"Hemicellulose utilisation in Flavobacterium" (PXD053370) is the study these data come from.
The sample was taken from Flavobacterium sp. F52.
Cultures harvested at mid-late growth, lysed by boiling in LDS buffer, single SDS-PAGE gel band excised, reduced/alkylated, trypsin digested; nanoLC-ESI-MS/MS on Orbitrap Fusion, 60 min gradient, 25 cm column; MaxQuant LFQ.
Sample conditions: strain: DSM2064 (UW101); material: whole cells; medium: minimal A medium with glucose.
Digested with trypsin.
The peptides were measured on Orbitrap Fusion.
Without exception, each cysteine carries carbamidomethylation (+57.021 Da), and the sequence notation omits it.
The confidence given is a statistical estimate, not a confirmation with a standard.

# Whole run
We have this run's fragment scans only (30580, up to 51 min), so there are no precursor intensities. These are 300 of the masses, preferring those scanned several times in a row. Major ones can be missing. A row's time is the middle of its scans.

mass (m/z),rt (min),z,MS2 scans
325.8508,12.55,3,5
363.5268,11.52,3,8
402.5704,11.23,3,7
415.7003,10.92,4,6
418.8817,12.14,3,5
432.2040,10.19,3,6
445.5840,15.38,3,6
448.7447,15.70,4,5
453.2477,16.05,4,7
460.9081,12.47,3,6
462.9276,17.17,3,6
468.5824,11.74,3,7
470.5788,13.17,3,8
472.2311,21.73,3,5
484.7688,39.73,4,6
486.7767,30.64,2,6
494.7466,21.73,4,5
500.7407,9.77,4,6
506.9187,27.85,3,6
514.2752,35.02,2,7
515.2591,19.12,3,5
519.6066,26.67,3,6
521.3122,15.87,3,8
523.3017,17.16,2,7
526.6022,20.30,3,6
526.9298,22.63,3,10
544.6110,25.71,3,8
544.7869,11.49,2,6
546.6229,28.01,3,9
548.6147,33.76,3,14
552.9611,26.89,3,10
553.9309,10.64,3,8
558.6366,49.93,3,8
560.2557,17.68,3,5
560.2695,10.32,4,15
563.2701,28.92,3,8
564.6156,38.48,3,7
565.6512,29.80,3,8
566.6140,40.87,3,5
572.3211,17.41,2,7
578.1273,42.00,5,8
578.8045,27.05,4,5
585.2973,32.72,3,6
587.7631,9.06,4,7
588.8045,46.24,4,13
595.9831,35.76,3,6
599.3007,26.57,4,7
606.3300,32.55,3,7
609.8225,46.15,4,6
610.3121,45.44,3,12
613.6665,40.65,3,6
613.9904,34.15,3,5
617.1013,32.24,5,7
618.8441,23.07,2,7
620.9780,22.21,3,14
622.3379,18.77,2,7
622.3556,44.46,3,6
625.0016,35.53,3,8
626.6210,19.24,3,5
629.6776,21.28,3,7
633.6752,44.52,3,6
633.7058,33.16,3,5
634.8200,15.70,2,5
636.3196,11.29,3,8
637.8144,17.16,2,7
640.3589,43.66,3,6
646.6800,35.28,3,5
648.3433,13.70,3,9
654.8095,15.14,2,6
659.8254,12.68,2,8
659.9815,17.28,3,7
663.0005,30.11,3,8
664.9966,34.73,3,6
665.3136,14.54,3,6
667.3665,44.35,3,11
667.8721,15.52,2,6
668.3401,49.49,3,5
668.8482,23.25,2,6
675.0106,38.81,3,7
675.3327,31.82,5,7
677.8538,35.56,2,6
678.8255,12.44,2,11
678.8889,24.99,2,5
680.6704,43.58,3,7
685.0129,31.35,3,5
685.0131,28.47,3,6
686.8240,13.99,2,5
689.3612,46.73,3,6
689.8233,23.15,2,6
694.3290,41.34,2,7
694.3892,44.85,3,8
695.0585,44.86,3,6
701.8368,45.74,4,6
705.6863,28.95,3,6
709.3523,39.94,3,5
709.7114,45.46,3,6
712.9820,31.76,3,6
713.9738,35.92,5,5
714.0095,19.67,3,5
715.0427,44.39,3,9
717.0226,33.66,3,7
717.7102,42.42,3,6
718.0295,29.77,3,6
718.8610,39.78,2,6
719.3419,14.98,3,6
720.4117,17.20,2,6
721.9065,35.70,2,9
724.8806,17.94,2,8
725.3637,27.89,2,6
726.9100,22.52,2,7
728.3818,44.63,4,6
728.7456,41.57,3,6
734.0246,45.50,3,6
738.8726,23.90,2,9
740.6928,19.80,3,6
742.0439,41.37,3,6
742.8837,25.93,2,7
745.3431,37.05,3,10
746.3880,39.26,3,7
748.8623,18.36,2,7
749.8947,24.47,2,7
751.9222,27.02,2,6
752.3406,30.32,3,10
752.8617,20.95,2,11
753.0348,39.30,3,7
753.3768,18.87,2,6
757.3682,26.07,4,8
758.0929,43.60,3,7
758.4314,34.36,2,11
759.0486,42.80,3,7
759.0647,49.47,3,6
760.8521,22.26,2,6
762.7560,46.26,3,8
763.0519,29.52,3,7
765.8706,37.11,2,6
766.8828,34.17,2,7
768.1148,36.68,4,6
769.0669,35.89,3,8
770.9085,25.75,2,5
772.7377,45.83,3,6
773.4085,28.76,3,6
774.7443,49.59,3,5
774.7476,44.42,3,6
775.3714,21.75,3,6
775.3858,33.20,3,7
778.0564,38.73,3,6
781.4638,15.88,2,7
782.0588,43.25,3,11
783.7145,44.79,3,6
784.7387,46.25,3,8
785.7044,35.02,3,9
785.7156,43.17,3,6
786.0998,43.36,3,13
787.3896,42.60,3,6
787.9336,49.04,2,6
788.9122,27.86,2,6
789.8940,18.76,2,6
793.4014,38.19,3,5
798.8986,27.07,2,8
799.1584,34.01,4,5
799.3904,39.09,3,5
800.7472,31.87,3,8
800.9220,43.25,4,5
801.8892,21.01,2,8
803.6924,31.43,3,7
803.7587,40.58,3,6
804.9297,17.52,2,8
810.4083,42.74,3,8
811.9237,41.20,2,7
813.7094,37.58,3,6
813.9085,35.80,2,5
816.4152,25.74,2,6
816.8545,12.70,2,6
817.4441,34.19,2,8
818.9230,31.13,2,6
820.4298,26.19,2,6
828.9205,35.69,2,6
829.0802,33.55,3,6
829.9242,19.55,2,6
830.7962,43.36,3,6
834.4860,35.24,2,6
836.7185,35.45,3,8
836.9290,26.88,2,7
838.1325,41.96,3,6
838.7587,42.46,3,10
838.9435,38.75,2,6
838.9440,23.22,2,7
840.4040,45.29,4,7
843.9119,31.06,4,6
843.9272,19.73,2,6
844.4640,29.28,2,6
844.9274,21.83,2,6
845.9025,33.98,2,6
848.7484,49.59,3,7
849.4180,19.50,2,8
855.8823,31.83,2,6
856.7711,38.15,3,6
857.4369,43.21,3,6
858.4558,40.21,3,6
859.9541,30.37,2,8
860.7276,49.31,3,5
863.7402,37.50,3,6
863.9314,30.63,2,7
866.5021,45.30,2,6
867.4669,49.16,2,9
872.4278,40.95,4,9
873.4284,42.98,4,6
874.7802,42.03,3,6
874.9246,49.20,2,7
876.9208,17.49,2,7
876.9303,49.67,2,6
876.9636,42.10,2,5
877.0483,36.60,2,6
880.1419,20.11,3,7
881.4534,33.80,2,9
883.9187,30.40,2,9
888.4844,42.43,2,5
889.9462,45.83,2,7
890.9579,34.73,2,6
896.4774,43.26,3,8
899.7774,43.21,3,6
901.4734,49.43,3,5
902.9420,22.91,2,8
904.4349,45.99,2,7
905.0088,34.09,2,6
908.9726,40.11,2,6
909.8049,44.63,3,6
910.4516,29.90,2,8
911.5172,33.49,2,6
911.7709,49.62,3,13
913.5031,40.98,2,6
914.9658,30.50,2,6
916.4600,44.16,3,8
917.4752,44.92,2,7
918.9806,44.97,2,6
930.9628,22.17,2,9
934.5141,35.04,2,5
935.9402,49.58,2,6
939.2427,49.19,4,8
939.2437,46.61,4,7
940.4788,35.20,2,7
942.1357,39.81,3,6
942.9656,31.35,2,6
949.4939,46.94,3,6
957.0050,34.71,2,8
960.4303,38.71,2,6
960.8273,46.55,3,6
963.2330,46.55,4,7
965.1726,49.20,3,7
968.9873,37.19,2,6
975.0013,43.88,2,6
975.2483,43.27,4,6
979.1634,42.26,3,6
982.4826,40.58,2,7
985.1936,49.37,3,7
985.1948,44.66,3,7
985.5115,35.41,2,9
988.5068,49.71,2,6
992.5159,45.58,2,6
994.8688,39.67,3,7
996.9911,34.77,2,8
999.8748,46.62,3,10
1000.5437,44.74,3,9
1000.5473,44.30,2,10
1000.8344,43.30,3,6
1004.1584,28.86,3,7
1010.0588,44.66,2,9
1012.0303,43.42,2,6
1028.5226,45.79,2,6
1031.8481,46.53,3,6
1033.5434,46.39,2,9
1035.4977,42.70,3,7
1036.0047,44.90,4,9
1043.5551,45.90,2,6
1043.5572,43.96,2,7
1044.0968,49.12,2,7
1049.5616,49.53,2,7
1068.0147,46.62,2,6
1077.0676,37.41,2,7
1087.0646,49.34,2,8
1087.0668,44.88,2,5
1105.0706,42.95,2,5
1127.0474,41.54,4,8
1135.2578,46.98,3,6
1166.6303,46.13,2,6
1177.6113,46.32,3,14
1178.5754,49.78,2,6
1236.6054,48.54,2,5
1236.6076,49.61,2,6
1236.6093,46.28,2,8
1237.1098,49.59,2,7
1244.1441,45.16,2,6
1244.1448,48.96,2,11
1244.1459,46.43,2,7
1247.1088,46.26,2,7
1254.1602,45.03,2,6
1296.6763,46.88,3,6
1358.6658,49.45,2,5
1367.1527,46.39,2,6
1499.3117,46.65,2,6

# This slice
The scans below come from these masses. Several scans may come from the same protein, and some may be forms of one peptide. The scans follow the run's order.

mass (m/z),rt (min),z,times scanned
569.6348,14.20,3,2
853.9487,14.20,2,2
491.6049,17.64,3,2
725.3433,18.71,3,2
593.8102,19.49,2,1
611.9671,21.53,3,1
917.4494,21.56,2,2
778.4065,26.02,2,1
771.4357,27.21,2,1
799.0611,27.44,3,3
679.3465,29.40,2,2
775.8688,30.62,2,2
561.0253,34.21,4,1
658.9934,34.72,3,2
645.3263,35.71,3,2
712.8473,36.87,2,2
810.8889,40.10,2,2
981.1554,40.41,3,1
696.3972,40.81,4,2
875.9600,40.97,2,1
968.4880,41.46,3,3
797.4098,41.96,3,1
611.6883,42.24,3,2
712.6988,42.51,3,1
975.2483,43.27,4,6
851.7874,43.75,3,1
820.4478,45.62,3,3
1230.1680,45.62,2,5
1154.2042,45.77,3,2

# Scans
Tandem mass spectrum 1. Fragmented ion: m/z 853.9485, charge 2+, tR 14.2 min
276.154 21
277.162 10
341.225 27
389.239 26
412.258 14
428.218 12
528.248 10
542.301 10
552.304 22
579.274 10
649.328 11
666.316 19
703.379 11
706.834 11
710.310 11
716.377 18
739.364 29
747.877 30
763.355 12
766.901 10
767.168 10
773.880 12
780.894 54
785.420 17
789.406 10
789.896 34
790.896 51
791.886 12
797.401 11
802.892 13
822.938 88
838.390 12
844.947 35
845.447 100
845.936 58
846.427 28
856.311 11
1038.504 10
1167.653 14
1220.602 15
Fragment matches:
| m/z | ion |
|---|---|
| 276.15 | y2 |
| 389.24 | y3 |
| 412.26 | b4 |
| 552.30 | y4 |
| 716.38 | b12++ |
| 739.36 | y12-NH3++ |
| 747.88 | y12++ |
| 780.89 | b13++ |
| 797.40 | y13++ |
| 844.95 | precursor-H2O++ |
| 845.45 | precursor-NH3++ |
| 1038.50 | y8 |
Possible peptides:
1. LVQAEKDKNEYLEK [0.99]

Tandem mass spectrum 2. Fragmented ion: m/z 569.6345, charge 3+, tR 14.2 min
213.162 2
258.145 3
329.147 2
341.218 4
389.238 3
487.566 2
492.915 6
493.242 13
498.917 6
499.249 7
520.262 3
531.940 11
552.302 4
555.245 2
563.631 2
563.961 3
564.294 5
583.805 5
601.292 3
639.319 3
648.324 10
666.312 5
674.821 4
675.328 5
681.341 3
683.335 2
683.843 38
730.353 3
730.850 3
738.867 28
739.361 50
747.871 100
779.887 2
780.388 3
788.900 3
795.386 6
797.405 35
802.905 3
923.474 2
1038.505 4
Same neutral mass as scan 1, at another charge and at about the same time. Shared peaks include that scan's y3, y4, y8, y12++ and y13++.
Fragment matches:
| m/z | ion |
|---|---|
| 213.16 | b2 |
| 258.15 | y2-H2O |
| 329.15 | internal QAE |
| 341.22 | b3 |
| 389.24 | y3 |
| 498.92 | y12+++ |
| 499.25 | y12+++ M+1 |
| 531.94 | y13+++ |
| 552.30 | y4 |
| 563.63 | precursor-H2O+++ |
| 563.96 | precursor-NH3+++ |
| 564.29 | precursor-NH3+++ M+1 |
| 583.81 | y9++ |
| 639.32 | y10-H2O++ |
| 648.32 | y10++ |
| 675.33 | y11-NH3++ |
| 681.34 | y5 |
| 683.84 | y11++ |
| 738.87 | y12-H2O++ |
| 739.36 | y12-NH3++ |
| 747.87 | y12++ |
| 788.90 | y13-NH3++ |
| 795.39 | y6 |
| 797.41 | y13++ |
| 923.47 | y7 |
| 1038.51 | y8 |
Possible peptides:
1. LVQAEKDKNEYLEK [0.99]

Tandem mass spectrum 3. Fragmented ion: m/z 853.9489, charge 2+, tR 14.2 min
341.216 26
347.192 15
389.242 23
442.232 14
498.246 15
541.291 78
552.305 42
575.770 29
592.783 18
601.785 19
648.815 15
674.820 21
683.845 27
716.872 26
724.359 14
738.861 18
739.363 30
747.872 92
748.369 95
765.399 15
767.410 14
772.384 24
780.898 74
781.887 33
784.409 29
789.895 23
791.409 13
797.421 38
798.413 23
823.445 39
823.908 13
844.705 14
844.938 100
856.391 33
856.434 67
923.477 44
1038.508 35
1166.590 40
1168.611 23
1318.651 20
The same precursor as scan 1 and at about the same time. Recurring here: scan 1's b13++, y3, y4, y8 and y12++.
Fragment matches:
| m/z | ion |
|---|---|
| 341.22 | b3 |
| 389.24 | y3 |
| 541.29 | b5 |
| 552.31 | y4 |
| 683.85 | y11++ |
| 738.86 | y12-H2O++ |
| 739.36 | y12-NH3++ |
| 747.87 | y12++ |
| 748.37 | y12++ M+1 |
| 772.38 | b13-NH3++ |
| 780.90 | b13++ |
| 784.41 | b7 |
| 797.42 | y13++ |
| 844.94 | precursor-H2O++ |
| 923.48 | y7 |
| 1038.51 | y8 |
| 1166.59 | y9 |
| 1318.65 | b11 |
Possible peptides:
1. LVQAEKDKNEYLEK [0.99]

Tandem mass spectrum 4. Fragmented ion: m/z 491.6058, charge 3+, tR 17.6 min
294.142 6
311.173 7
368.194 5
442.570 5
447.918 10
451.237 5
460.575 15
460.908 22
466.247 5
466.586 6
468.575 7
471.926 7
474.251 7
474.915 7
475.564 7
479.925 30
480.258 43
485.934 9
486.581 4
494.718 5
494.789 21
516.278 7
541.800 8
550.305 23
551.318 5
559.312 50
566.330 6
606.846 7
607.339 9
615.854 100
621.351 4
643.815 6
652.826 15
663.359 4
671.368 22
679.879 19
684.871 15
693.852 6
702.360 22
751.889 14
Fragment matches:
| m/z | ion |
|---|---|
| 485.93 | precursor-NH3+++ |
| 494.79 | y8++ |
| 550.31 | y9-H2O++ |
| 559.31 | y9++ |
| 606.85 | y10-H2O++ |
| 607.34 | y10-NH3++ |
| 615.85 | y10++ |
| 671.37 | y11-NH3++ |
| 679.88 | y11++ |
Possible peptides:
1. NQLELDRDKLTK [0.90]

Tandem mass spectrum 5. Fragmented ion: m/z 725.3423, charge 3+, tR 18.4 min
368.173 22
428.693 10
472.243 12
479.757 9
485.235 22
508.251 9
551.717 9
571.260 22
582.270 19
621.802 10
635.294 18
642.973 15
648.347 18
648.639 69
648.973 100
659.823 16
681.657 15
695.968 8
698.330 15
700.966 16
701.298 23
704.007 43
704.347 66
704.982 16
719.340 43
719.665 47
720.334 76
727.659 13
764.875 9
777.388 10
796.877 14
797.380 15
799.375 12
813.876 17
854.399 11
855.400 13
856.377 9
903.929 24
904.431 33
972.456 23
Fragment matches:
| m/z | ion |
|---|---|
| 368.17 | b3 |
| 428.69 | b7++ |
| 485.24 | b8++ |
| 508.25 | y8-H2O++ |
| 571.26 | b10++ |
| 582.27 | b5 |
| 635.29 | b11++ |
| 648.35 | y5 |
| 648.64 | y16+++ |
| 648.97 | y16+++ M+1 |
| 659.82 | y11++ |
| 704.01 | precursor-CH4SO+++ |
| 704.35 | precursor-CH4SO+++ M+1 |
| 719.34 | b6 |
| 719.67 | precursor-NH3+++ |
| 777.39 | y6 |
| 796.88 | y13++ |
| 797.38 | y13++ M+1 |
| 854.40 | y14++ |
| 856.38 | b7 |
| 903.93 | y15++ |
| 904.43 | y15++ M+1 |
| 972.46 | y16++ |
Possible peptides:
1. MVHVDHHLGDQQEVM(ox)LNR [0.99]

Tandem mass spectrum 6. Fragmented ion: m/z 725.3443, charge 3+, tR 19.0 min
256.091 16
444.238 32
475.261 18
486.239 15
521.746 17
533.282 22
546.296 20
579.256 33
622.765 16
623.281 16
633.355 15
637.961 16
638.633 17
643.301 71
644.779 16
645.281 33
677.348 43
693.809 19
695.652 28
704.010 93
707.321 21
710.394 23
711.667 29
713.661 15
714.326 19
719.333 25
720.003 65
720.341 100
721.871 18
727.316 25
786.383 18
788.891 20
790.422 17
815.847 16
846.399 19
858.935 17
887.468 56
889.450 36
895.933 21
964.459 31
Fragment matches:
| m/z | ion |
|---|---|
| 521.75 | b9++ |
| 533.28 | y4 |
| 579.26 | b10++ |
| 643.30 | b11++ |
| 704.01 | precursor-CH4SO+++ |
| 707.32 | b12++ |
| 719.33 | precursor-H2O+++ |
| 788.89 | y13++ |
| 846.40 | y14++ |
| 889.45 | y7 |
| 895.93 | y15++ |
| 964.46 | y16++ |
Possible peptides:
1. M(ox)VHVDHHLGDQQEVMLNR [0.99]

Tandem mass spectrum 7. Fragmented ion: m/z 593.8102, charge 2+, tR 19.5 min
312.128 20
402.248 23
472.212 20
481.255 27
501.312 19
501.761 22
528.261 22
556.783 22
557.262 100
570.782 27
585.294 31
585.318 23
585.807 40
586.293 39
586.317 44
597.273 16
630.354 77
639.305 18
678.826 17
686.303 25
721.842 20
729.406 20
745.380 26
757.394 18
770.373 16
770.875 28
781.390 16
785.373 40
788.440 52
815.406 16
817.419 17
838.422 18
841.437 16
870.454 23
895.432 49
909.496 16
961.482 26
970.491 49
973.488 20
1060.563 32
Fragment matches:
| m/z | ion |
|---|---|
| 312.13 | b3-NH3 |
| 402.25 | y3 |
| 501.31 | y4 |
| 556.78 | y9-NH3++ |
| 557.26 | b5 |
| 585.29 | precursor-NH3++ |
| 630.35 | y5 |
| 686.30 | b6 |
| 745.38 | y6 |
| 785.37 | b7 |
| 841.44 | y7-NH3 |
| 973.49 | y8 |
Possible peptides:
1. GRDIDEVLNR [0.99]

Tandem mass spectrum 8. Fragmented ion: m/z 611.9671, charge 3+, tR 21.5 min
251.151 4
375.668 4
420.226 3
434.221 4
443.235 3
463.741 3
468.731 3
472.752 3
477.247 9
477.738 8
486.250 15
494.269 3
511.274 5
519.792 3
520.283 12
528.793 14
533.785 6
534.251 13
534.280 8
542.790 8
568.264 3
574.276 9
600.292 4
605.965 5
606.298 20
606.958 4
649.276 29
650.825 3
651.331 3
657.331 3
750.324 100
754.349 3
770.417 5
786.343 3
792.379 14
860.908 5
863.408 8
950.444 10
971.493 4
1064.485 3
Fragment matches:
| m/z | ion |
|---|---|
| 251.15 | b2 |
| 375.67 | y6++ |
| 434.22 | b7-NH3++ |
| 477.25 | b4-NH3 |
| 477.74 | b8-NH3++ |
| 486.25 | b8++ |
| 494.27 | b4 |
| 533.79 | b9-H2O++ |
| 534.25 | y4 |
| 534.28 | b9-NH3++ |
| 542.79 | b9++ |
| 574.28 | y14+++ |
| 605.97 | precursor-H2O+++ |
| 606.30 | precursor-NH3+++ |
| 649.28 | y5 |
| 650.83 | b11++ |
| 651.33 | b11++ M+1 |
| 657.33 | b5 |
| 750.32 | y6 |
| 770.42 | b6 |
| 792.38 | y13++ |
| 860.91 | y14++ |
| 863.41 | y7 |
| 950.44 | y8 |
| 971.49 | b8 |
| 1064.49 | y9 |
Possible peptides:
1. LHDKYLNSITDETER [0.99]

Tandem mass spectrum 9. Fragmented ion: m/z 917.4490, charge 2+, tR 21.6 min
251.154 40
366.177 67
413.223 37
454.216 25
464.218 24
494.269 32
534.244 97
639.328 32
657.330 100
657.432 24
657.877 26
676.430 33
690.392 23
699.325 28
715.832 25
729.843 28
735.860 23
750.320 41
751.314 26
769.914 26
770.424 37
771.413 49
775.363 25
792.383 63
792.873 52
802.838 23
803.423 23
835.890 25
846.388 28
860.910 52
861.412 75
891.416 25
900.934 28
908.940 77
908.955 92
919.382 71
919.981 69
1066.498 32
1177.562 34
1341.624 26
Same neutral mass as scan 8, in a different charge state and at about the same time. Shared peaks include scan 8's b2, b4, b5, b6, y4, y6, y13++ and y14++.
Fragment matches:
| m/z | ion |
|---|---|
| 251.15 | b2 |
| 366.18 | b3 |
| 494.27 | b4 |
| 534.24 | y4 |
| 639.33 | b5-H2O |
| 657.33 | b5 |
| 750.32 | y6 |
| 770.42 | b6 |
| 792.38 | y13++ |
| 846.39 | y7-NH3 |
| 860.91 | y14++ |
| 861.41 | y14++ M+1 |
| 908.94 | precursor-NH3++ |
| 1177.56 | y10 |
Possible peptides:
1. LHDKYLNSITDETER [0.99]

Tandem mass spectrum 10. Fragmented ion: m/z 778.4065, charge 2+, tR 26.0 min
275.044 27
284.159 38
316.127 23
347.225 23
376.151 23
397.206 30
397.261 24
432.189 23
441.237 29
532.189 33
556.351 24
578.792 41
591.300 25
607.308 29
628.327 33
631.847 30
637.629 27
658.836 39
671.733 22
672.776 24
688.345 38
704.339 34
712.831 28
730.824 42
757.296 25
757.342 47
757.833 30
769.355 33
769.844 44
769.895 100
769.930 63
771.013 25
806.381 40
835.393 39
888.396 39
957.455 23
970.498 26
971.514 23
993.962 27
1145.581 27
Fragment matches:
| m/z | ion |
|---|---|
| 284.16 | b3-H2O |
| 397.26 | y3 |
| 769.90 | precursor-NH3++ |
| 970.50 | y8 |
Possible peptides:
1. STLVNAM(ox)EPSLHLK [0.60]

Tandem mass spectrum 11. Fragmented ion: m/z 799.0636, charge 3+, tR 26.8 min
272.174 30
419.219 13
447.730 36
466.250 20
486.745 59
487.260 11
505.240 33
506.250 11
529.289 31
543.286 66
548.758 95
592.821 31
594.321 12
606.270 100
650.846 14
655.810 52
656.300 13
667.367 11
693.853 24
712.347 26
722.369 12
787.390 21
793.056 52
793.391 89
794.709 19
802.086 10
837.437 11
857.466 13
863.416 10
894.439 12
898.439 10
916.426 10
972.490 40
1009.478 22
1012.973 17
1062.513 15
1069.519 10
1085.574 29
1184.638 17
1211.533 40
Fragment matches:
| m/z | ion |
|---|---|
| 272.17 | y2 |
| 419.22 | y8++ |
| 447.73 | y9++ |
| 466.25 | y4 |
| 486.75 | b9++ |
| 505.24 | y10++ |
| 543.29 | b10++ |
| 548.76 | y11++ |
| 592.82 | b11++ |
| 606.27 | y12++ |
| 655.81 | y13++ |
| 693.85 | b13++ |
| 712.35 | y14++ |
| 793.06 | precursor-H2O+++ |
| 793.39 | precursor-NH3+++ |
| 837.44 | y8 |
| 857.47 | b8 |
| 894.44 | y9 |
| 972.49 | b9 |
| 1009.48 | y10 |
| 1062.51 | b21++ |
| 1085.57 | b10 |
| 1184.64 | b11 |
| 1211.53 | y12 |
Possible peptides:
1. LANRPSAFDLVDSN(deam)GGNTVGHPR [0.90]

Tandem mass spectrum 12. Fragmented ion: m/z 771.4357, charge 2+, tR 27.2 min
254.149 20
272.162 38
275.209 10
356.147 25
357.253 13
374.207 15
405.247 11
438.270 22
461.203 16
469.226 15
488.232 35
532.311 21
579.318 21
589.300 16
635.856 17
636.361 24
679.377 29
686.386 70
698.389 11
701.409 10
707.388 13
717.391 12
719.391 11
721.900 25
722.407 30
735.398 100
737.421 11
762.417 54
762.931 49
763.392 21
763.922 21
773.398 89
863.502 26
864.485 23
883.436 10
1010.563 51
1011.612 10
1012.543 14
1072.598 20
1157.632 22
Fragment matches:
| m/z | ion |
|---|---|
| 254.15 | b3-H2O |
| 272.16 | b3 |
| 275.21 | y2 |
| 438.27 | y3 |
| 461.20 | internal PEAY |
| 532.31 | b5 |
| 579.32 | y9++ |
| 589.30 | internal PEAYK |
| 635.86 | y10++ |
| 636.36 | y10++ M+1 |
| 679.38 | b6 |
| 686.39 | y11++ |
| 698.39 | b12++ |
| 717.39 | y6-H2O |
| 721.90 | y12++ |
| 722.41 | y12++ M+1 |
| 735.40 | y6 |
| 762.93 | precursor-NH3++ |
| 863.50 | y7 |
| 1010.56 | y8 |
| 1157.63 | y9 |
Possible peptides:
1. VATLFFKPEAYKK [0.99]

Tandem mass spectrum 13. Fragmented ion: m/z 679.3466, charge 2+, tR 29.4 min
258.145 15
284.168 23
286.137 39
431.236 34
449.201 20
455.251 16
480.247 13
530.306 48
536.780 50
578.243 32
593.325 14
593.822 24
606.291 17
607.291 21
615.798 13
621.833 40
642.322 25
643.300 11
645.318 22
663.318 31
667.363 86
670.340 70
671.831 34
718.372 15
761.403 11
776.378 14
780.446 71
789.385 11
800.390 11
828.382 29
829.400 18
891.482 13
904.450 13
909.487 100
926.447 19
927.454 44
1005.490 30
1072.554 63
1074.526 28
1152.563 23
Fragment matches:
| m/z | ion |
|---|---|
| 258.15 | a3 |
| 284.17 | y2 |
| 286.14 | b3 |
| 431.24 | y3 |
| 449.20 | b4 |
| 455.25 | y7++ |
| 530.31 | y4 |
| 536.78 | y8++ |
| 578.24 | b5 |
| 593.33 | y9++ |
| 606.29 | b10++ |
| 621.83 | y10++ |
| 667.36 | y5 |
| 670.34 | precursor-H2O++ |
| 780.45 | y6 |
| 800.39 | a7 |
| 828.38 | b7 |
| 891.48 | y7-H2O |
| 909.49 | y7 |
| 927.45 | b8 |
| 1072.55 | y8 |
| 1074.53 | b9 |
Possible peptides:
1. DGLYELHVFHK [0.99]

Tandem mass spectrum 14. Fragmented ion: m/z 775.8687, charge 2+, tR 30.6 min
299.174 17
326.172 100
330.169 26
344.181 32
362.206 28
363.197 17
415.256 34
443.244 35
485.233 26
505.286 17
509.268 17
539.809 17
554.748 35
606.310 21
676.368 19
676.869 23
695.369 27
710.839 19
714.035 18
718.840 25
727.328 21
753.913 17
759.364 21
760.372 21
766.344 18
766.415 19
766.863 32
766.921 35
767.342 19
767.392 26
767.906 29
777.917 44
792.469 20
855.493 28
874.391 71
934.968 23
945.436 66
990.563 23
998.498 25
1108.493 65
Fragment matches:
| m/z | ion |
|---|---|
| 326.17 | b3-H2O |
| 344.18 | b3 |
| 362.21 | y3 |
| 415.26 | a4 |
| 443.24 | b4 |
| 509.27 | y4 |
| 554.75 | y9++ |
| 606.31 | b5 |
| 759.36 | y6 |
| 766.86 | precursor-H2O++ |
| 874.39 | y7 |
| 945.44 | y8 |
| 1108.49 | y9 |
Possible peptides:
1. ITEVYADSYFNTK [0.99]

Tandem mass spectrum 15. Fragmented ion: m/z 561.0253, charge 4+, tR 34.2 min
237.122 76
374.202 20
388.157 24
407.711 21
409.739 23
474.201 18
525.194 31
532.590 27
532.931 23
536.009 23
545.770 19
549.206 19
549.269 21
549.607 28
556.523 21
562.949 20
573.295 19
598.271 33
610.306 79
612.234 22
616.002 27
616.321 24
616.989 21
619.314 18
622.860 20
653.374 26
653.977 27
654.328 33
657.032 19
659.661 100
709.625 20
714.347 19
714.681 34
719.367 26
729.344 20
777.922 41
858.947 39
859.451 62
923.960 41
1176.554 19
Fragment matches:
| m/z | ion |
|---|---|
| 237.12 | a2 |
| 374.20 | y6++ |
| 525.19 | b4 |
| 556.52 | precursor-H2O++++ |
| 659.66 | y17+++ |
| 719.37 | y13-NH3++ |
| 858.95 | y15++ |
| 859.45 | y15++ M+1 |
Possible peptides:
1. TYMEYVDHLIATGKDDKNK [0.60]

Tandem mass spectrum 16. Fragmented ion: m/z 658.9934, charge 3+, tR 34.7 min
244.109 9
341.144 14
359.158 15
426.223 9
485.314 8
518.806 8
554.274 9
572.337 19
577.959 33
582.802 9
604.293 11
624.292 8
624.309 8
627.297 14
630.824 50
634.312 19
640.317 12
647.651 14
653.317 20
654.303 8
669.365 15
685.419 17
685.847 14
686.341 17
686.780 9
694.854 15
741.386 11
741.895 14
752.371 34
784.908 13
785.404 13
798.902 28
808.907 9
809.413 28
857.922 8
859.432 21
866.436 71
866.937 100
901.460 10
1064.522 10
Fragment matches:
| m/z | ion |
|---|---|
| 341.14 | b4-H2O |
| 359.16 | b4 |
| 426.22 | y3 |
| 554.27 | y4 |
| 630.82 | y10++ |
| 653.32 | precursor-NH3+++ |
| 685.85 | y11-H2O++ |
| 686.34 | y11-NH3++ |
| 694.85 | y11++ |
| 752.37 | y12++ |
| 808.91 | y13++ |
| 859.43 | y14++ |
| 901.46 | y7 |
| 1064.52 | y8 |
Possible peptides:
1. AGETIDQPVYSFIQHNR [0.99]

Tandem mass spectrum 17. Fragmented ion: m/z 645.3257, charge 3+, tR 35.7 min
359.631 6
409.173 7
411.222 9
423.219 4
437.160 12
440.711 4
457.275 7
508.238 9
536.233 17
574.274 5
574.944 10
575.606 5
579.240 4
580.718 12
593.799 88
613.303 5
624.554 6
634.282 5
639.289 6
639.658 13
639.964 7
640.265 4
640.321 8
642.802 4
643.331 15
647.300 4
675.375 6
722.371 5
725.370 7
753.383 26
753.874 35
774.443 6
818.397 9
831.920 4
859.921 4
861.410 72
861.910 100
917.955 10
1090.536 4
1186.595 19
Fragment matches:
| m/z | ion |
|---|---|
| 411.22 | b4-H2O |
| 593.80 | y10++ |
| 639.66 | precursor-NH3+++ |
| 643.33 | y11++ |
| 753.38 | y13++ |
| 861.41 | y15++ |
| 861.91 | y15++ M+1 |
| 917.96 | y16++ |
| 1186.60 | y10 |
Possible peptides:
1. VISEGYVPPIHDFTMTK [0.90]

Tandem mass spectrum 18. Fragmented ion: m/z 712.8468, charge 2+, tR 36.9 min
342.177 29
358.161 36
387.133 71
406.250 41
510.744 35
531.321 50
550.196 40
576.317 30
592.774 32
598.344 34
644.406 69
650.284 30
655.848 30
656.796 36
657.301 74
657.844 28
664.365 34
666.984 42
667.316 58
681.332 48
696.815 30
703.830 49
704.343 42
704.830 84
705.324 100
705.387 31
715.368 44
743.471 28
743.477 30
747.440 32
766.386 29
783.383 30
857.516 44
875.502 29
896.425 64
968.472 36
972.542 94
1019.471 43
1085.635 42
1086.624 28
Fragment matches:
| m/z | ion |
|---|---|
| 704.34 | precursor-NH3++ |
| 896.43 | y7 |
Possible peptides:
1. MIANVMLAYENR [0.60]
2. LEDVANTPFDFR via the M+1 peak [0.15]
The fragments do not clearly separate these candidates.

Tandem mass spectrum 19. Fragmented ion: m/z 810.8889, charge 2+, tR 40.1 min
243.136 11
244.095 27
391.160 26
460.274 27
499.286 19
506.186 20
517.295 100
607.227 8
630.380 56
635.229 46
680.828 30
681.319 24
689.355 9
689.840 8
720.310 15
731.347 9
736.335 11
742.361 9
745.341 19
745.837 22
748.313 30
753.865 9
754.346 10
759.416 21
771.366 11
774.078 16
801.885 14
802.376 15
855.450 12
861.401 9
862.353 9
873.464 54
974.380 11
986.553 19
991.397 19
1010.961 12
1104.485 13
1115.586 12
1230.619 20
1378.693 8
Fragment matches:
| m/z | ion |
|---|---|
| 243.14 | y2-H2O |
| 244.10 | b2 |
| 391.16 | b3 |
| 460.27 | y4 |
| 499.29 | y5-H2O |
| 506.19 | b4 |
| 517.30 | y5 |
| 630.38 | y6 |
| 635.23 | b5 |
| 680.83 | b12++ |
| 689.36 | y12++ |
| 736.34 | b13-H2O++ |
| 745.34 | b13++ |
| 745.84 | b13++ M+1 |
| 748.31 | b6 |
| 753.87 | y13++ |
| 759.42 | y7 |
| 801.89 | precursor-H2O++ |
| 802.38 | precursor-NH3++ |
| 855.45 | y8-H2O |
| 862.35 | b7 |
| 873.46 | y8 |
| 974.38 | b8-NH3 |
| 986.55 | y9 |
| 991.40 | b8 |
| 1104.49 | b9 |
| 1115.59 | y10 |
| 1230.62 | y11 |
Possible peptides:
1. NEFDELNEIGKAEL [0.99]

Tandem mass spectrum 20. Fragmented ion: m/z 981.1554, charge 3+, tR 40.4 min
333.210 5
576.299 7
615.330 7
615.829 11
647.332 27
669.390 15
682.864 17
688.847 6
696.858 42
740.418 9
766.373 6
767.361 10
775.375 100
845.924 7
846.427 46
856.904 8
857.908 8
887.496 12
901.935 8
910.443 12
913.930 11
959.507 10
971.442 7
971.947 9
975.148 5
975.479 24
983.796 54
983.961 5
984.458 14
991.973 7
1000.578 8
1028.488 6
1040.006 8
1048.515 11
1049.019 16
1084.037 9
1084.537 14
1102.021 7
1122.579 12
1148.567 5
Fragment matches:
| m/z | ion |
|---|---|
| 333.21 | y3 |
| 576.30 | y5 |
| 615.33 | b11++ |
| 647.33 | y6 |
| 669.39 | b6 |
| 696.86 | b12++ |
| 740.42 | b7 |
| 766.37 | y14-H2O++ |
| 775.38 | y14++ |
| 845.92 | b15++ |
| 846.43 | y8 |
| 856.90 | y15++ |
| 887.50 | b8 |
| 901.94 | b16-NH3++ |
| 910.44 | b16++ |
| 913.93 | y16++ |
| 959.51 | y9 |
| 971.44 | y17++ |
| 971.95 | y17++ M+1 |
| 975.15 | precursor-H2O+++ |
| 975.48 | precursor-NH3+++ |
| 991.97 | b17++ |
| 1000.58 | b9 |
| 1040.01 | b18-NH3++ |
| 1048.52 | b18++ |
| 1049.02 | b18++ M+1 |
| 1084.04 | b19++ |
| 1084.54 | b19++ M+1 |
| 1122.58 | y10 |
Possible peptides:
1. ALDKLQAFIDNYPNSEYLAQANESVK [0.99]

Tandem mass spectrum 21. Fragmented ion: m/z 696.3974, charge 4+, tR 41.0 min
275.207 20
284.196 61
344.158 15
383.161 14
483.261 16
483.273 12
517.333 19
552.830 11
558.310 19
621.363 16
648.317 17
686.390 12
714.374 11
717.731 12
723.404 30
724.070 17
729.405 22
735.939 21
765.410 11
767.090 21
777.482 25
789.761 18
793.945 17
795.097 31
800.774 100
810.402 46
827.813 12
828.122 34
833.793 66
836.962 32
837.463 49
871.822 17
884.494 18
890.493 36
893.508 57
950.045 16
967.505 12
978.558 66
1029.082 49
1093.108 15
Fragment matches:
| m/z | ion |
|---|---|
| 275.21 | y2 |
| 284.20 | b3 |
| 517.33 | y4 |
| 552.83 | y9++ |
| 558.31 | y14+++ |
| 621.36 | y10++ |
| 686.39 | y18+++ |
| 735.94 | y12++ |
| 767.09 | y20+++ |
| 777.48 | y6 |
| 800.77 | y21+++ |
| 833.79 | y22+++ |
| 836.96 | y14++ |
| 837.46 | y14++ M+1 |
| 890.49 | y24+++ |
| 893.51 | y15++ |
| 950.05 | y16++ |
| 978.56 | y17++ |
| 1029.08 | y18++ |
| 1093.11 | y19++ |
Possible peptides:
1. IGIVTNQTGILSDKTHLVDFLLEKK [0.99]

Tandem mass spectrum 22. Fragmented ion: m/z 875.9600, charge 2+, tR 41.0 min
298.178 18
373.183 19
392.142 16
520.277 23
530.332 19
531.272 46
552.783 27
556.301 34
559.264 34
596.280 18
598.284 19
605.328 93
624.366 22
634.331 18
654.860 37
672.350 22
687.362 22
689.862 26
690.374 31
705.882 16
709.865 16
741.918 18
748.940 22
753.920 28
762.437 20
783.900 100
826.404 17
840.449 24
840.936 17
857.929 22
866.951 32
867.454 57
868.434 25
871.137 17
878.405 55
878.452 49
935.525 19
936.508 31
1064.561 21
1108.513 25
Fragment matches:
| m/z | ion |
|---|---|
| 373.18 | b4 |
| 530.33 | y4 |
| 531.27 | a5 |
| 559.26 | b5 |
| 687.36 | b6 |
| 689.86 | y10++ |
| 709.87 | y11-NH3++ |
| 783.90 | y12++ |
| 840.45 | y13++ |
| 866.95 | precursor-H2O++ |
| 867.45 | precursor-NH3++ |
| 935.53 | y7 |
| 1064.56 | y8 |
| 1108.51 | b9 |
Possible peptides:
1. ALMGWKEYELELLR [0.99]

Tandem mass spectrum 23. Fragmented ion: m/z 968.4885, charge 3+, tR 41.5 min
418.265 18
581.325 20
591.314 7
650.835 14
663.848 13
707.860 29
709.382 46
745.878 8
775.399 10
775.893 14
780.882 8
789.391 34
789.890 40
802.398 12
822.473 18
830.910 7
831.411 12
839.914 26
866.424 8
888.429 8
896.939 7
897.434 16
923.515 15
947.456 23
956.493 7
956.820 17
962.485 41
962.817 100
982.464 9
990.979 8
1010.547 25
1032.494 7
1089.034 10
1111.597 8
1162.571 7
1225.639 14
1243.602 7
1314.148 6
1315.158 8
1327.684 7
Fragment matches:
| m/z | ion |
|---|---|
| 418.27 | y4 |
| 581.33 | y5 |
| 591.31 | b5 |
| 650.84 | b11++ |
| 663.85 | y12++ |
| 707.86 | b12++ |
| 709.38 | y6 |
| 780.88 | b13-NH3++ |
| 789.39 | b13++ |
| 789.89 | b13++ M+1 |
| 802.40 | y14++ |
| 822.47 | y7 |
| 830.91 | b14-H2O++ |
| 831.41 | b14-NH3++ |
| 839.91 | b14++ |
| 866.42 | y15++ |
| 888.43 | b15-NH3++ |
| 896.94 | b15++ |
| 923.52 | y8 |
| 947.46 | b16++ |
| 962.49 | precursor-H2O+++ |
| 962.82 | precursor-NH3+++ |
| 982.46 | b17-NH3++ |
| 990.98 | b17++ |
| 1010.55 | y9 |
| 1032.49 | b18-H2O++ |
| 1089.03 | b19-H2O++ |
| 1111.60 | y10 |
| 1225.64 | y11 |
| 1243.60 | b21++ |
| 1314.15 | y23++ |
Possible peptides:
1. YLTNVLMHSLQNYTNTSTIQYGLTK [0.99]

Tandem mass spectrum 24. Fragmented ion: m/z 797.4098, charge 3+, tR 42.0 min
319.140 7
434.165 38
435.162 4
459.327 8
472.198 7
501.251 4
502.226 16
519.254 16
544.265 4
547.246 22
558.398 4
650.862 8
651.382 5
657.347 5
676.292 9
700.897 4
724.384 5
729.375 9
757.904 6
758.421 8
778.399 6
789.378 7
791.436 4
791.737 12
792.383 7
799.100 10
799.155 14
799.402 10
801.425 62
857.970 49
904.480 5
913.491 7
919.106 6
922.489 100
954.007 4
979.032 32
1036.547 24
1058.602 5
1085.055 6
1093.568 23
Fragment matches:
| m/z | ion |
|---|---|
| 319.14 | b3 |
| 434.17 | b4 |
| 459.33 | y4 |
| 519.25 | a5 |
| 547.25 | b5 |
| 558.40 | y5 |
| 650.86 | y11++ |
| 676.29 | b6 |
| 729.38 | y19+++ |
| 757.90 | y13++ |
| 778.40 | y20+++ |
| 789.38 | b7 |
| 791.74 | precursor-NH3+++ |
| 801.43 | y14++ |
| 857.97 | y15++ |
| 913.49 | y16-H2O++ |
| 922.49 | y16++ |
| 979.03 | y17++ |
| 1036.55 | y18++ |
| 1058.60 | y9 |
| 1085.06 | y19-NH3++ |
| 1093.57 | y19++ |
Possible peptides:
1. GFNDIEISDVIEAYHEVAIKK [0.99]

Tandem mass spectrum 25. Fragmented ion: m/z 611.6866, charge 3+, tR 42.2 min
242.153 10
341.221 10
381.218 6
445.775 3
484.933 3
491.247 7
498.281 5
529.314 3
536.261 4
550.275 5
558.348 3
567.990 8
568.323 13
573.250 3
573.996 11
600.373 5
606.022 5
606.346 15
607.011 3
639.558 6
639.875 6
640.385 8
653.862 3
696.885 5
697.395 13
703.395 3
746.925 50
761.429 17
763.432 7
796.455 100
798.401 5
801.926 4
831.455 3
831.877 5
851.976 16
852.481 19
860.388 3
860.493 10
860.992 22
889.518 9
Fragment matches:
| m/z | ion |
|---|---|
| 242.15 | b2 |
| 341.22 | b3 |
| 381.22 | y6++ |
| 491.25 | internal VDYL |
| 558.35 | y9++ |
| 574.00 | y14+++ |
| 606.02 | precursor-NH3+++ |
| 639.88 | y10++ |
| 697.40 | y11++ |
| 746.93 | y12++ |
| 761.43 | y6 |
| 796.46 | y13++ |
| 831.46 | b7 |
| 851.98 | y14-NH3++ |
| 852.48 | y14-NH3++ M+1 |
| 860.49 | y14++ |
| 889.52 | y7 |
Possible peptides:
1. LQVVDYLLKPITFQR [0.90]

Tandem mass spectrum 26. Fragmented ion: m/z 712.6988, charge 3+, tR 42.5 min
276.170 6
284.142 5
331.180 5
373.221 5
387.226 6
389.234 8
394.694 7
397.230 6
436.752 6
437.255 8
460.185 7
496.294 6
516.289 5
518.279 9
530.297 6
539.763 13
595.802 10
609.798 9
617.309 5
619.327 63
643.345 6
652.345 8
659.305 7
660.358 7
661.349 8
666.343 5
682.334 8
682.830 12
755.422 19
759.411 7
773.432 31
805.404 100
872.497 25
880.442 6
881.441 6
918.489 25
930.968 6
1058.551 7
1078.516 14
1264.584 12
Fragment matches:
| m/z | ion |
|---|---|
| 276.17 | b2 |
| 387.23 | b6++ |
| 389.23 | y3 |
| 394.69 | y6-NH3++ |
| 436.75 | b7++ |
| 460.19 | internal GECI |
| 518.28 | y4 |
| 539.76 | y8++ |
| 609.80 | b10++ |
| 619.33 | y5 |
| 660.36 | b5 |
| 666.34 | b11++ |
| 682.33 | y11++ |
| 682.83 | y11++ M+1 |
| 755.42 | b6-H2O |
| 773.43 | b6 |
| 805.40 | y6 |
| 872.50 | b7 |
| 880.44 | y14++ |
| 918.49 | y7 |
| 930.97 | y15++ |
| 1058.55 | b9 |
| 1078.52 | y8 |
| 1264.58 | y10 |
Possible peptides:
1. FKTPWLVGECIWTEELK [0.99]

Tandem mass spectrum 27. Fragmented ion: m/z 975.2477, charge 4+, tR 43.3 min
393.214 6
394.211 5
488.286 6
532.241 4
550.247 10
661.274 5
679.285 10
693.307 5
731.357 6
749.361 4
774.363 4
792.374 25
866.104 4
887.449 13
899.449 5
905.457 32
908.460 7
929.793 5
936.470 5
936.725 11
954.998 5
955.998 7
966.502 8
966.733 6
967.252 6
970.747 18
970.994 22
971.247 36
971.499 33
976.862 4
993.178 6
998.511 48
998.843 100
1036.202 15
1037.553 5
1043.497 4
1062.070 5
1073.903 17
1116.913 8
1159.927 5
Fragment matches:
| m/z | ion |
|---|---|
| 488.29 | y4 |
| 532.24 | b5-H2O |
| 550.25 | b5 |
| 661.27 | b6-H2O |
| 679.29 | b6 |
| 774.36 | b7-H2O |
| 792.37 | b7 |
| 887.45 | b8-H2O |
| 899.45 | b24+++ |
| 905.46 | b8 |
| 955.00 | y17++ |
| 970.75 | precursor-H2O++++ |
| 970.99 | precursor-NH3++++ |
| 971.25 | precursor-NH3++++ M+1 |
| 971.50 | precursor-NH3++++ M+2 |
| 998.51 | y27+++ |
| 998.84 | y27+++ M+1 |
| 1036.20 | y28+++ |
| 1062.07 | y19++ |
| 1073.90 | y29+++ |
| 1116.91 | y30+++ |
| 1159.93 | y31+++ |
Possible peptides:
1. VGTYEELIPTADLVCNLTPDKQHTSVVNAIMPLMK [0.90]

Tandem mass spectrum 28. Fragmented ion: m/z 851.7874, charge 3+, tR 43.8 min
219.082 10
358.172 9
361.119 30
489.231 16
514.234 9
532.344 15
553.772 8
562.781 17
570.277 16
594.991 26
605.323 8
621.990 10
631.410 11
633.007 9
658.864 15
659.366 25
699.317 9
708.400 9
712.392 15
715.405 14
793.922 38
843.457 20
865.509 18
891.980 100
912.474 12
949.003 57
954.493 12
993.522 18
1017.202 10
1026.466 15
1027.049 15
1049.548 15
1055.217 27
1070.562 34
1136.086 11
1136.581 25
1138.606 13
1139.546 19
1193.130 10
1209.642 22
Fragment matches:
| m/z | ion |
|---|---|
| 553.77 | b10-H2O++ |
| 562.78 | b10++ |
| 658.86 | y12++ |
| 715.41 | y7 |
Possible peptides:
1. TIDTLHVSQEIPLYDLEAVAGLR [0.60]

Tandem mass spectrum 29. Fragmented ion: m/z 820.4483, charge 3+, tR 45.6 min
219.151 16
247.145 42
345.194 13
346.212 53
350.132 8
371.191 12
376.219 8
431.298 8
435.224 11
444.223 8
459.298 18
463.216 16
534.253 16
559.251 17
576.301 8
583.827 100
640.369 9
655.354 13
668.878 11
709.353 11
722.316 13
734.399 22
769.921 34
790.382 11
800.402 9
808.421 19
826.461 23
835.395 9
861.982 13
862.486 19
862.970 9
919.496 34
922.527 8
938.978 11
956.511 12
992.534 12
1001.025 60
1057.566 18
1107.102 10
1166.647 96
Fragment matches:
| m/z | ion |
|---|---|
| 219.15 | a2 |
| 247.15 | b2 |
| 346.21 | b3 |
| 350.13 | internal YDA |
| 371.19 | internal DAIA |
| 376.22 | internal VIY |
| 431.30 | a4 |
| 459.30 | b4 |
| 463.22 | internal IYDA |
| 583.83 | y10++ |
| 640.37 | y11++ |
| 655.35 | y5 |
| 668.88 | y12++ |
| 734.40 | y13++ |
| 769.92 | y14++ |
| 808.42 | b7 |
| 826.46 | y15++ |
| 861.98 | y16++ |
| 862.49 | y16++ M+1 |
| 919.50 | y17++ |
| 956.51 | y8 |
| 992.53 | b9 |
| 1001.03 | y18++ |
| 1057.57 | y19++ |
| 1107.10 | y20++ |
| 1166.65 | y10 |
Possible peptides:
1. VFVIYDAIAMGIPLSTIHEITR [0.99]

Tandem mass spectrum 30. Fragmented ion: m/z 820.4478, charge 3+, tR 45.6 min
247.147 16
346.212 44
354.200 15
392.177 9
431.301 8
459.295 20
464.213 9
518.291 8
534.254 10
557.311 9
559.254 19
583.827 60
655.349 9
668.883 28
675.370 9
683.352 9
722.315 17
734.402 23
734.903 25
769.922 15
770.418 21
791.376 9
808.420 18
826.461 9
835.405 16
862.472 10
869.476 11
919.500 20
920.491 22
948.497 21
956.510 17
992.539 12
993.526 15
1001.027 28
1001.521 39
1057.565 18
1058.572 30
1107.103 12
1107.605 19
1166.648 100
Same precursor as scan 29 and at about the same time. Recurring here: scan 29's y12++, y13++, y14++, y15++, y17++, y18++, y19++ and y20++.
Fragment matches:
| m/z | ion |
|---|---|
| 247.15 | b2 |
| 346.21 | b3 |
| 392.18 | internal IYD |
| 431.30 | a4 |
| 459.30 | b4 |
| 518.29 | y4 |
| 583.83 | y10++ |
| 655.35 | y5 |
| 668.88 | y12++ |
| 734.40 | y13++ |
| 734.90 | y13++ M+1 |
| 769.92 | y14++ |
| 770.42 | y14++ M+1 |
| 808.42 | b7 |
| 826.46 | y15++ |
| 869.48 | y7 |
| 919.50 | y17++ |
| 956.51 | y8 |
| 992.54 | b9 |
| 1001.03 | y18++ |
| 1001.52 | y18++ M+1 |
| 1057.57 | y19++ |
| 1107.10 | y20++ |
| 1107.61 | y20++ M+1 |
| 1166.65 | y10 |
Possible peptides:
1. VFVIYDAIAMGIPLSTIHEITR [0.99]

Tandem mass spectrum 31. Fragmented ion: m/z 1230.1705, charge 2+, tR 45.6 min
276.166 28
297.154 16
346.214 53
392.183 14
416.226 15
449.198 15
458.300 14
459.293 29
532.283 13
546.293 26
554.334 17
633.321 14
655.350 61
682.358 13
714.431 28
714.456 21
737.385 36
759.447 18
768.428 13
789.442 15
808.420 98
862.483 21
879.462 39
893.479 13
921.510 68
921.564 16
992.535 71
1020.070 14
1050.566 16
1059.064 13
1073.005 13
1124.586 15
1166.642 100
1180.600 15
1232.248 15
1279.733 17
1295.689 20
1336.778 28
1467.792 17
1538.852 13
Same neutral mass as scan 29, in a different charge state and at about the same time. Recurring here: scan 29's b3, b4, b7, b9, y5 and y10.
Fragment matches:
| m/z | ion |
|---|---|
| 276.17 | y2 |
| 346.21 | b3 |
| 392.18 | internal IYD |
| 459.29 | b4 |
| 655.35 | y5 |
| 737.39 | b6 |
| 768.43 | y6 |
| 808.42 | b7 |
| 921.51 | b8 |
| 992.54 | b9 |
| 1166.64 | y10 |
| 1180.60 | b11 |
| 1279.73 | y11 |
| 1336.78 | y12 |
| 1467.79 | y13 |
| 1538.85 | y14 |
Possible peptides:
1. VFVIYDAIAMGIPLSTIHEITR [0.99]

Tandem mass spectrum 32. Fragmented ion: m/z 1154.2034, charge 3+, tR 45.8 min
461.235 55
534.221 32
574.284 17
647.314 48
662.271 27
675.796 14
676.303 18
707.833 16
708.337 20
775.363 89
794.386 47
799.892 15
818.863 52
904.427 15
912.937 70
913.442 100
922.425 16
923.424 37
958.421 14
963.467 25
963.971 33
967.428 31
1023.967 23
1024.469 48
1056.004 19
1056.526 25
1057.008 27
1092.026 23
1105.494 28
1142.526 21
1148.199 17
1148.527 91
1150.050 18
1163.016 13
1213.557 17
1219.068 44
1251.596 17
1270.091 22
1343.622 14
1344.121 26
Fragment matches:
| m/z | ion |
|---|---|
| 461.24 | y4 |
| 534.22 | b5 |
| 574.28 | internal PEALY |
| 647.31 | y5 |
| 662.27 | b6 |
| 707.83 | y11++ |
| 708.34 | y11++ M+1 |
| 775.36 | b7 |
| 794.39 | y6 |
| 799.89 | y13++ |
| 904.43 | b8-H2O |
| 912.94 | y15++ |
| 913.44 | y15++ M+1 |
| 922.43 | b8 |
| 923.42 | y7 |
| 963.47 | y16++ |
| 963.97 | y16++ M+1 |
| 1024.47 | y8 |
| 1056.00 | y18++ |
| 1148.20 | precursor-H2O+++ |
| 1251.60 | y10 |
| 1270.09 | y22++ |
| 1343.62 | y23++ |
| 1344.12 | y23++ M+1 |
Possible peptides:
1. FDAAEQIFNENAGQTPEALYNLTEFWNEAK [0.99]

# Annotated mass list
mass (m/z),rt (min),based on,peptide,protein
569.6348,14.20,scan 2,LVQAEKDKNEYLEK,-
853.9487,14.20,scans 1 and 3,LVQAEKDKNEYLEK,-
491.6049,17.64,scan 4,NQLELDRDKLTK,-
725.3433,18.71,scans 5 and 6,MVHVDHHLGDQQEVM(ox)LNR,-
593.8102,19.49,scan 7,GRDIDEVLNR,udk
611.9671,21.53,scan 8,LHDKYLNSITDETER,-
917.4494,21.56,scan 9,LHDKYLNSITDETER,-
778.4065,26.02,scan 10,STLVNAM(ox)EPSLHLK (uncertain),"rsgA, if the peptide is right"
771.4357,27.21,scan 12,VATLFFKPEAYKK,-
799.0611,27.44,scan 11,LANRPSAFDLVDSN(deam)GGNTVGHPR,-
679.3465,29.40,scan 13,DGLYELHVFHK,-
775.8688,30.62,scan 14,ITEVYADSYFNTK,-
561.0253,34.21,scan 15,TYMEYVDHLIATGKDDKNK (uncertain),-
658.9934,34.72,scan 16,AGETIDQPVYSFIQHNR,udk
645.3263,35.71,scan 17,VISEGYVPPIHDFTMTK,DoxX (A0AAC9GLN4)
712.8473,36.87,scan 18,MIANVMLAYENR (uncertain),-
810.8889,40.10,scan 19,NEFDELNEIGKAEL,-
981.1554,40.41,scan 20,ALDKLQAFIDNYPNSEYLAQANESVK,-
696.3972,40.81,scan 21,IGIVTNQTGILSDKTHLVDFLLEKK,-
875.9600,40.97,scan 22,ALMGWKEYELELLR,carB
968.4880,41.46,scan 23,YLTNVLMHSLQNYTNTSTIQYGLTK,-
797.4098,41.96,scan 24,GFNDIEISDVIEAYHEVAIKK,-
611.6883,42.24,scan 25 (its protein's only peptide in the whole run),LQVVDYLLKPITFQR,LytTR family two component transcriptional regulator (A0A444W409) (rests on one peptide)
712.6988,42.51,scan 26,FKTPWLVGECIWTEELK,-
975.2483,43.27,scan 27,VGTYEELIPTADLVCNLTPDKQHTSVVNAIMPLMK,-
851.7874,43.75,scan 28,TIDTLHVSQEIPLYDLEAVAGLR (uncertain),-
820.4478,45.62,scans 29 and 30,VFVIYDAIAMGIPLSTIHEITR,carB
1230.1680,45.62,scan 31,VFVIYDAIAMGIPLSTIHEITR,carB
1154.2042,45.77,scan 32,FDAAEQIFNENAGQTPEALYNLTEFWNEAK,-

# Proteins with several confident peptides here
- Scans 7 and 16: 2 peptides of Uridine kinase (udk, A0A1G5I4F7, Flavobacterium anhuiense). These scans cover residues 75-91 and 147-156 of its 202 residues.
- Scans 22, 29, 30 and 31: 2 peptides of Carbamoyl-phosphate synthase large chain (carB, A0AAC9D2C9, Flavobacterium anhuiense). These scans cover residues 210-223 and 435-456 of its 951 residues.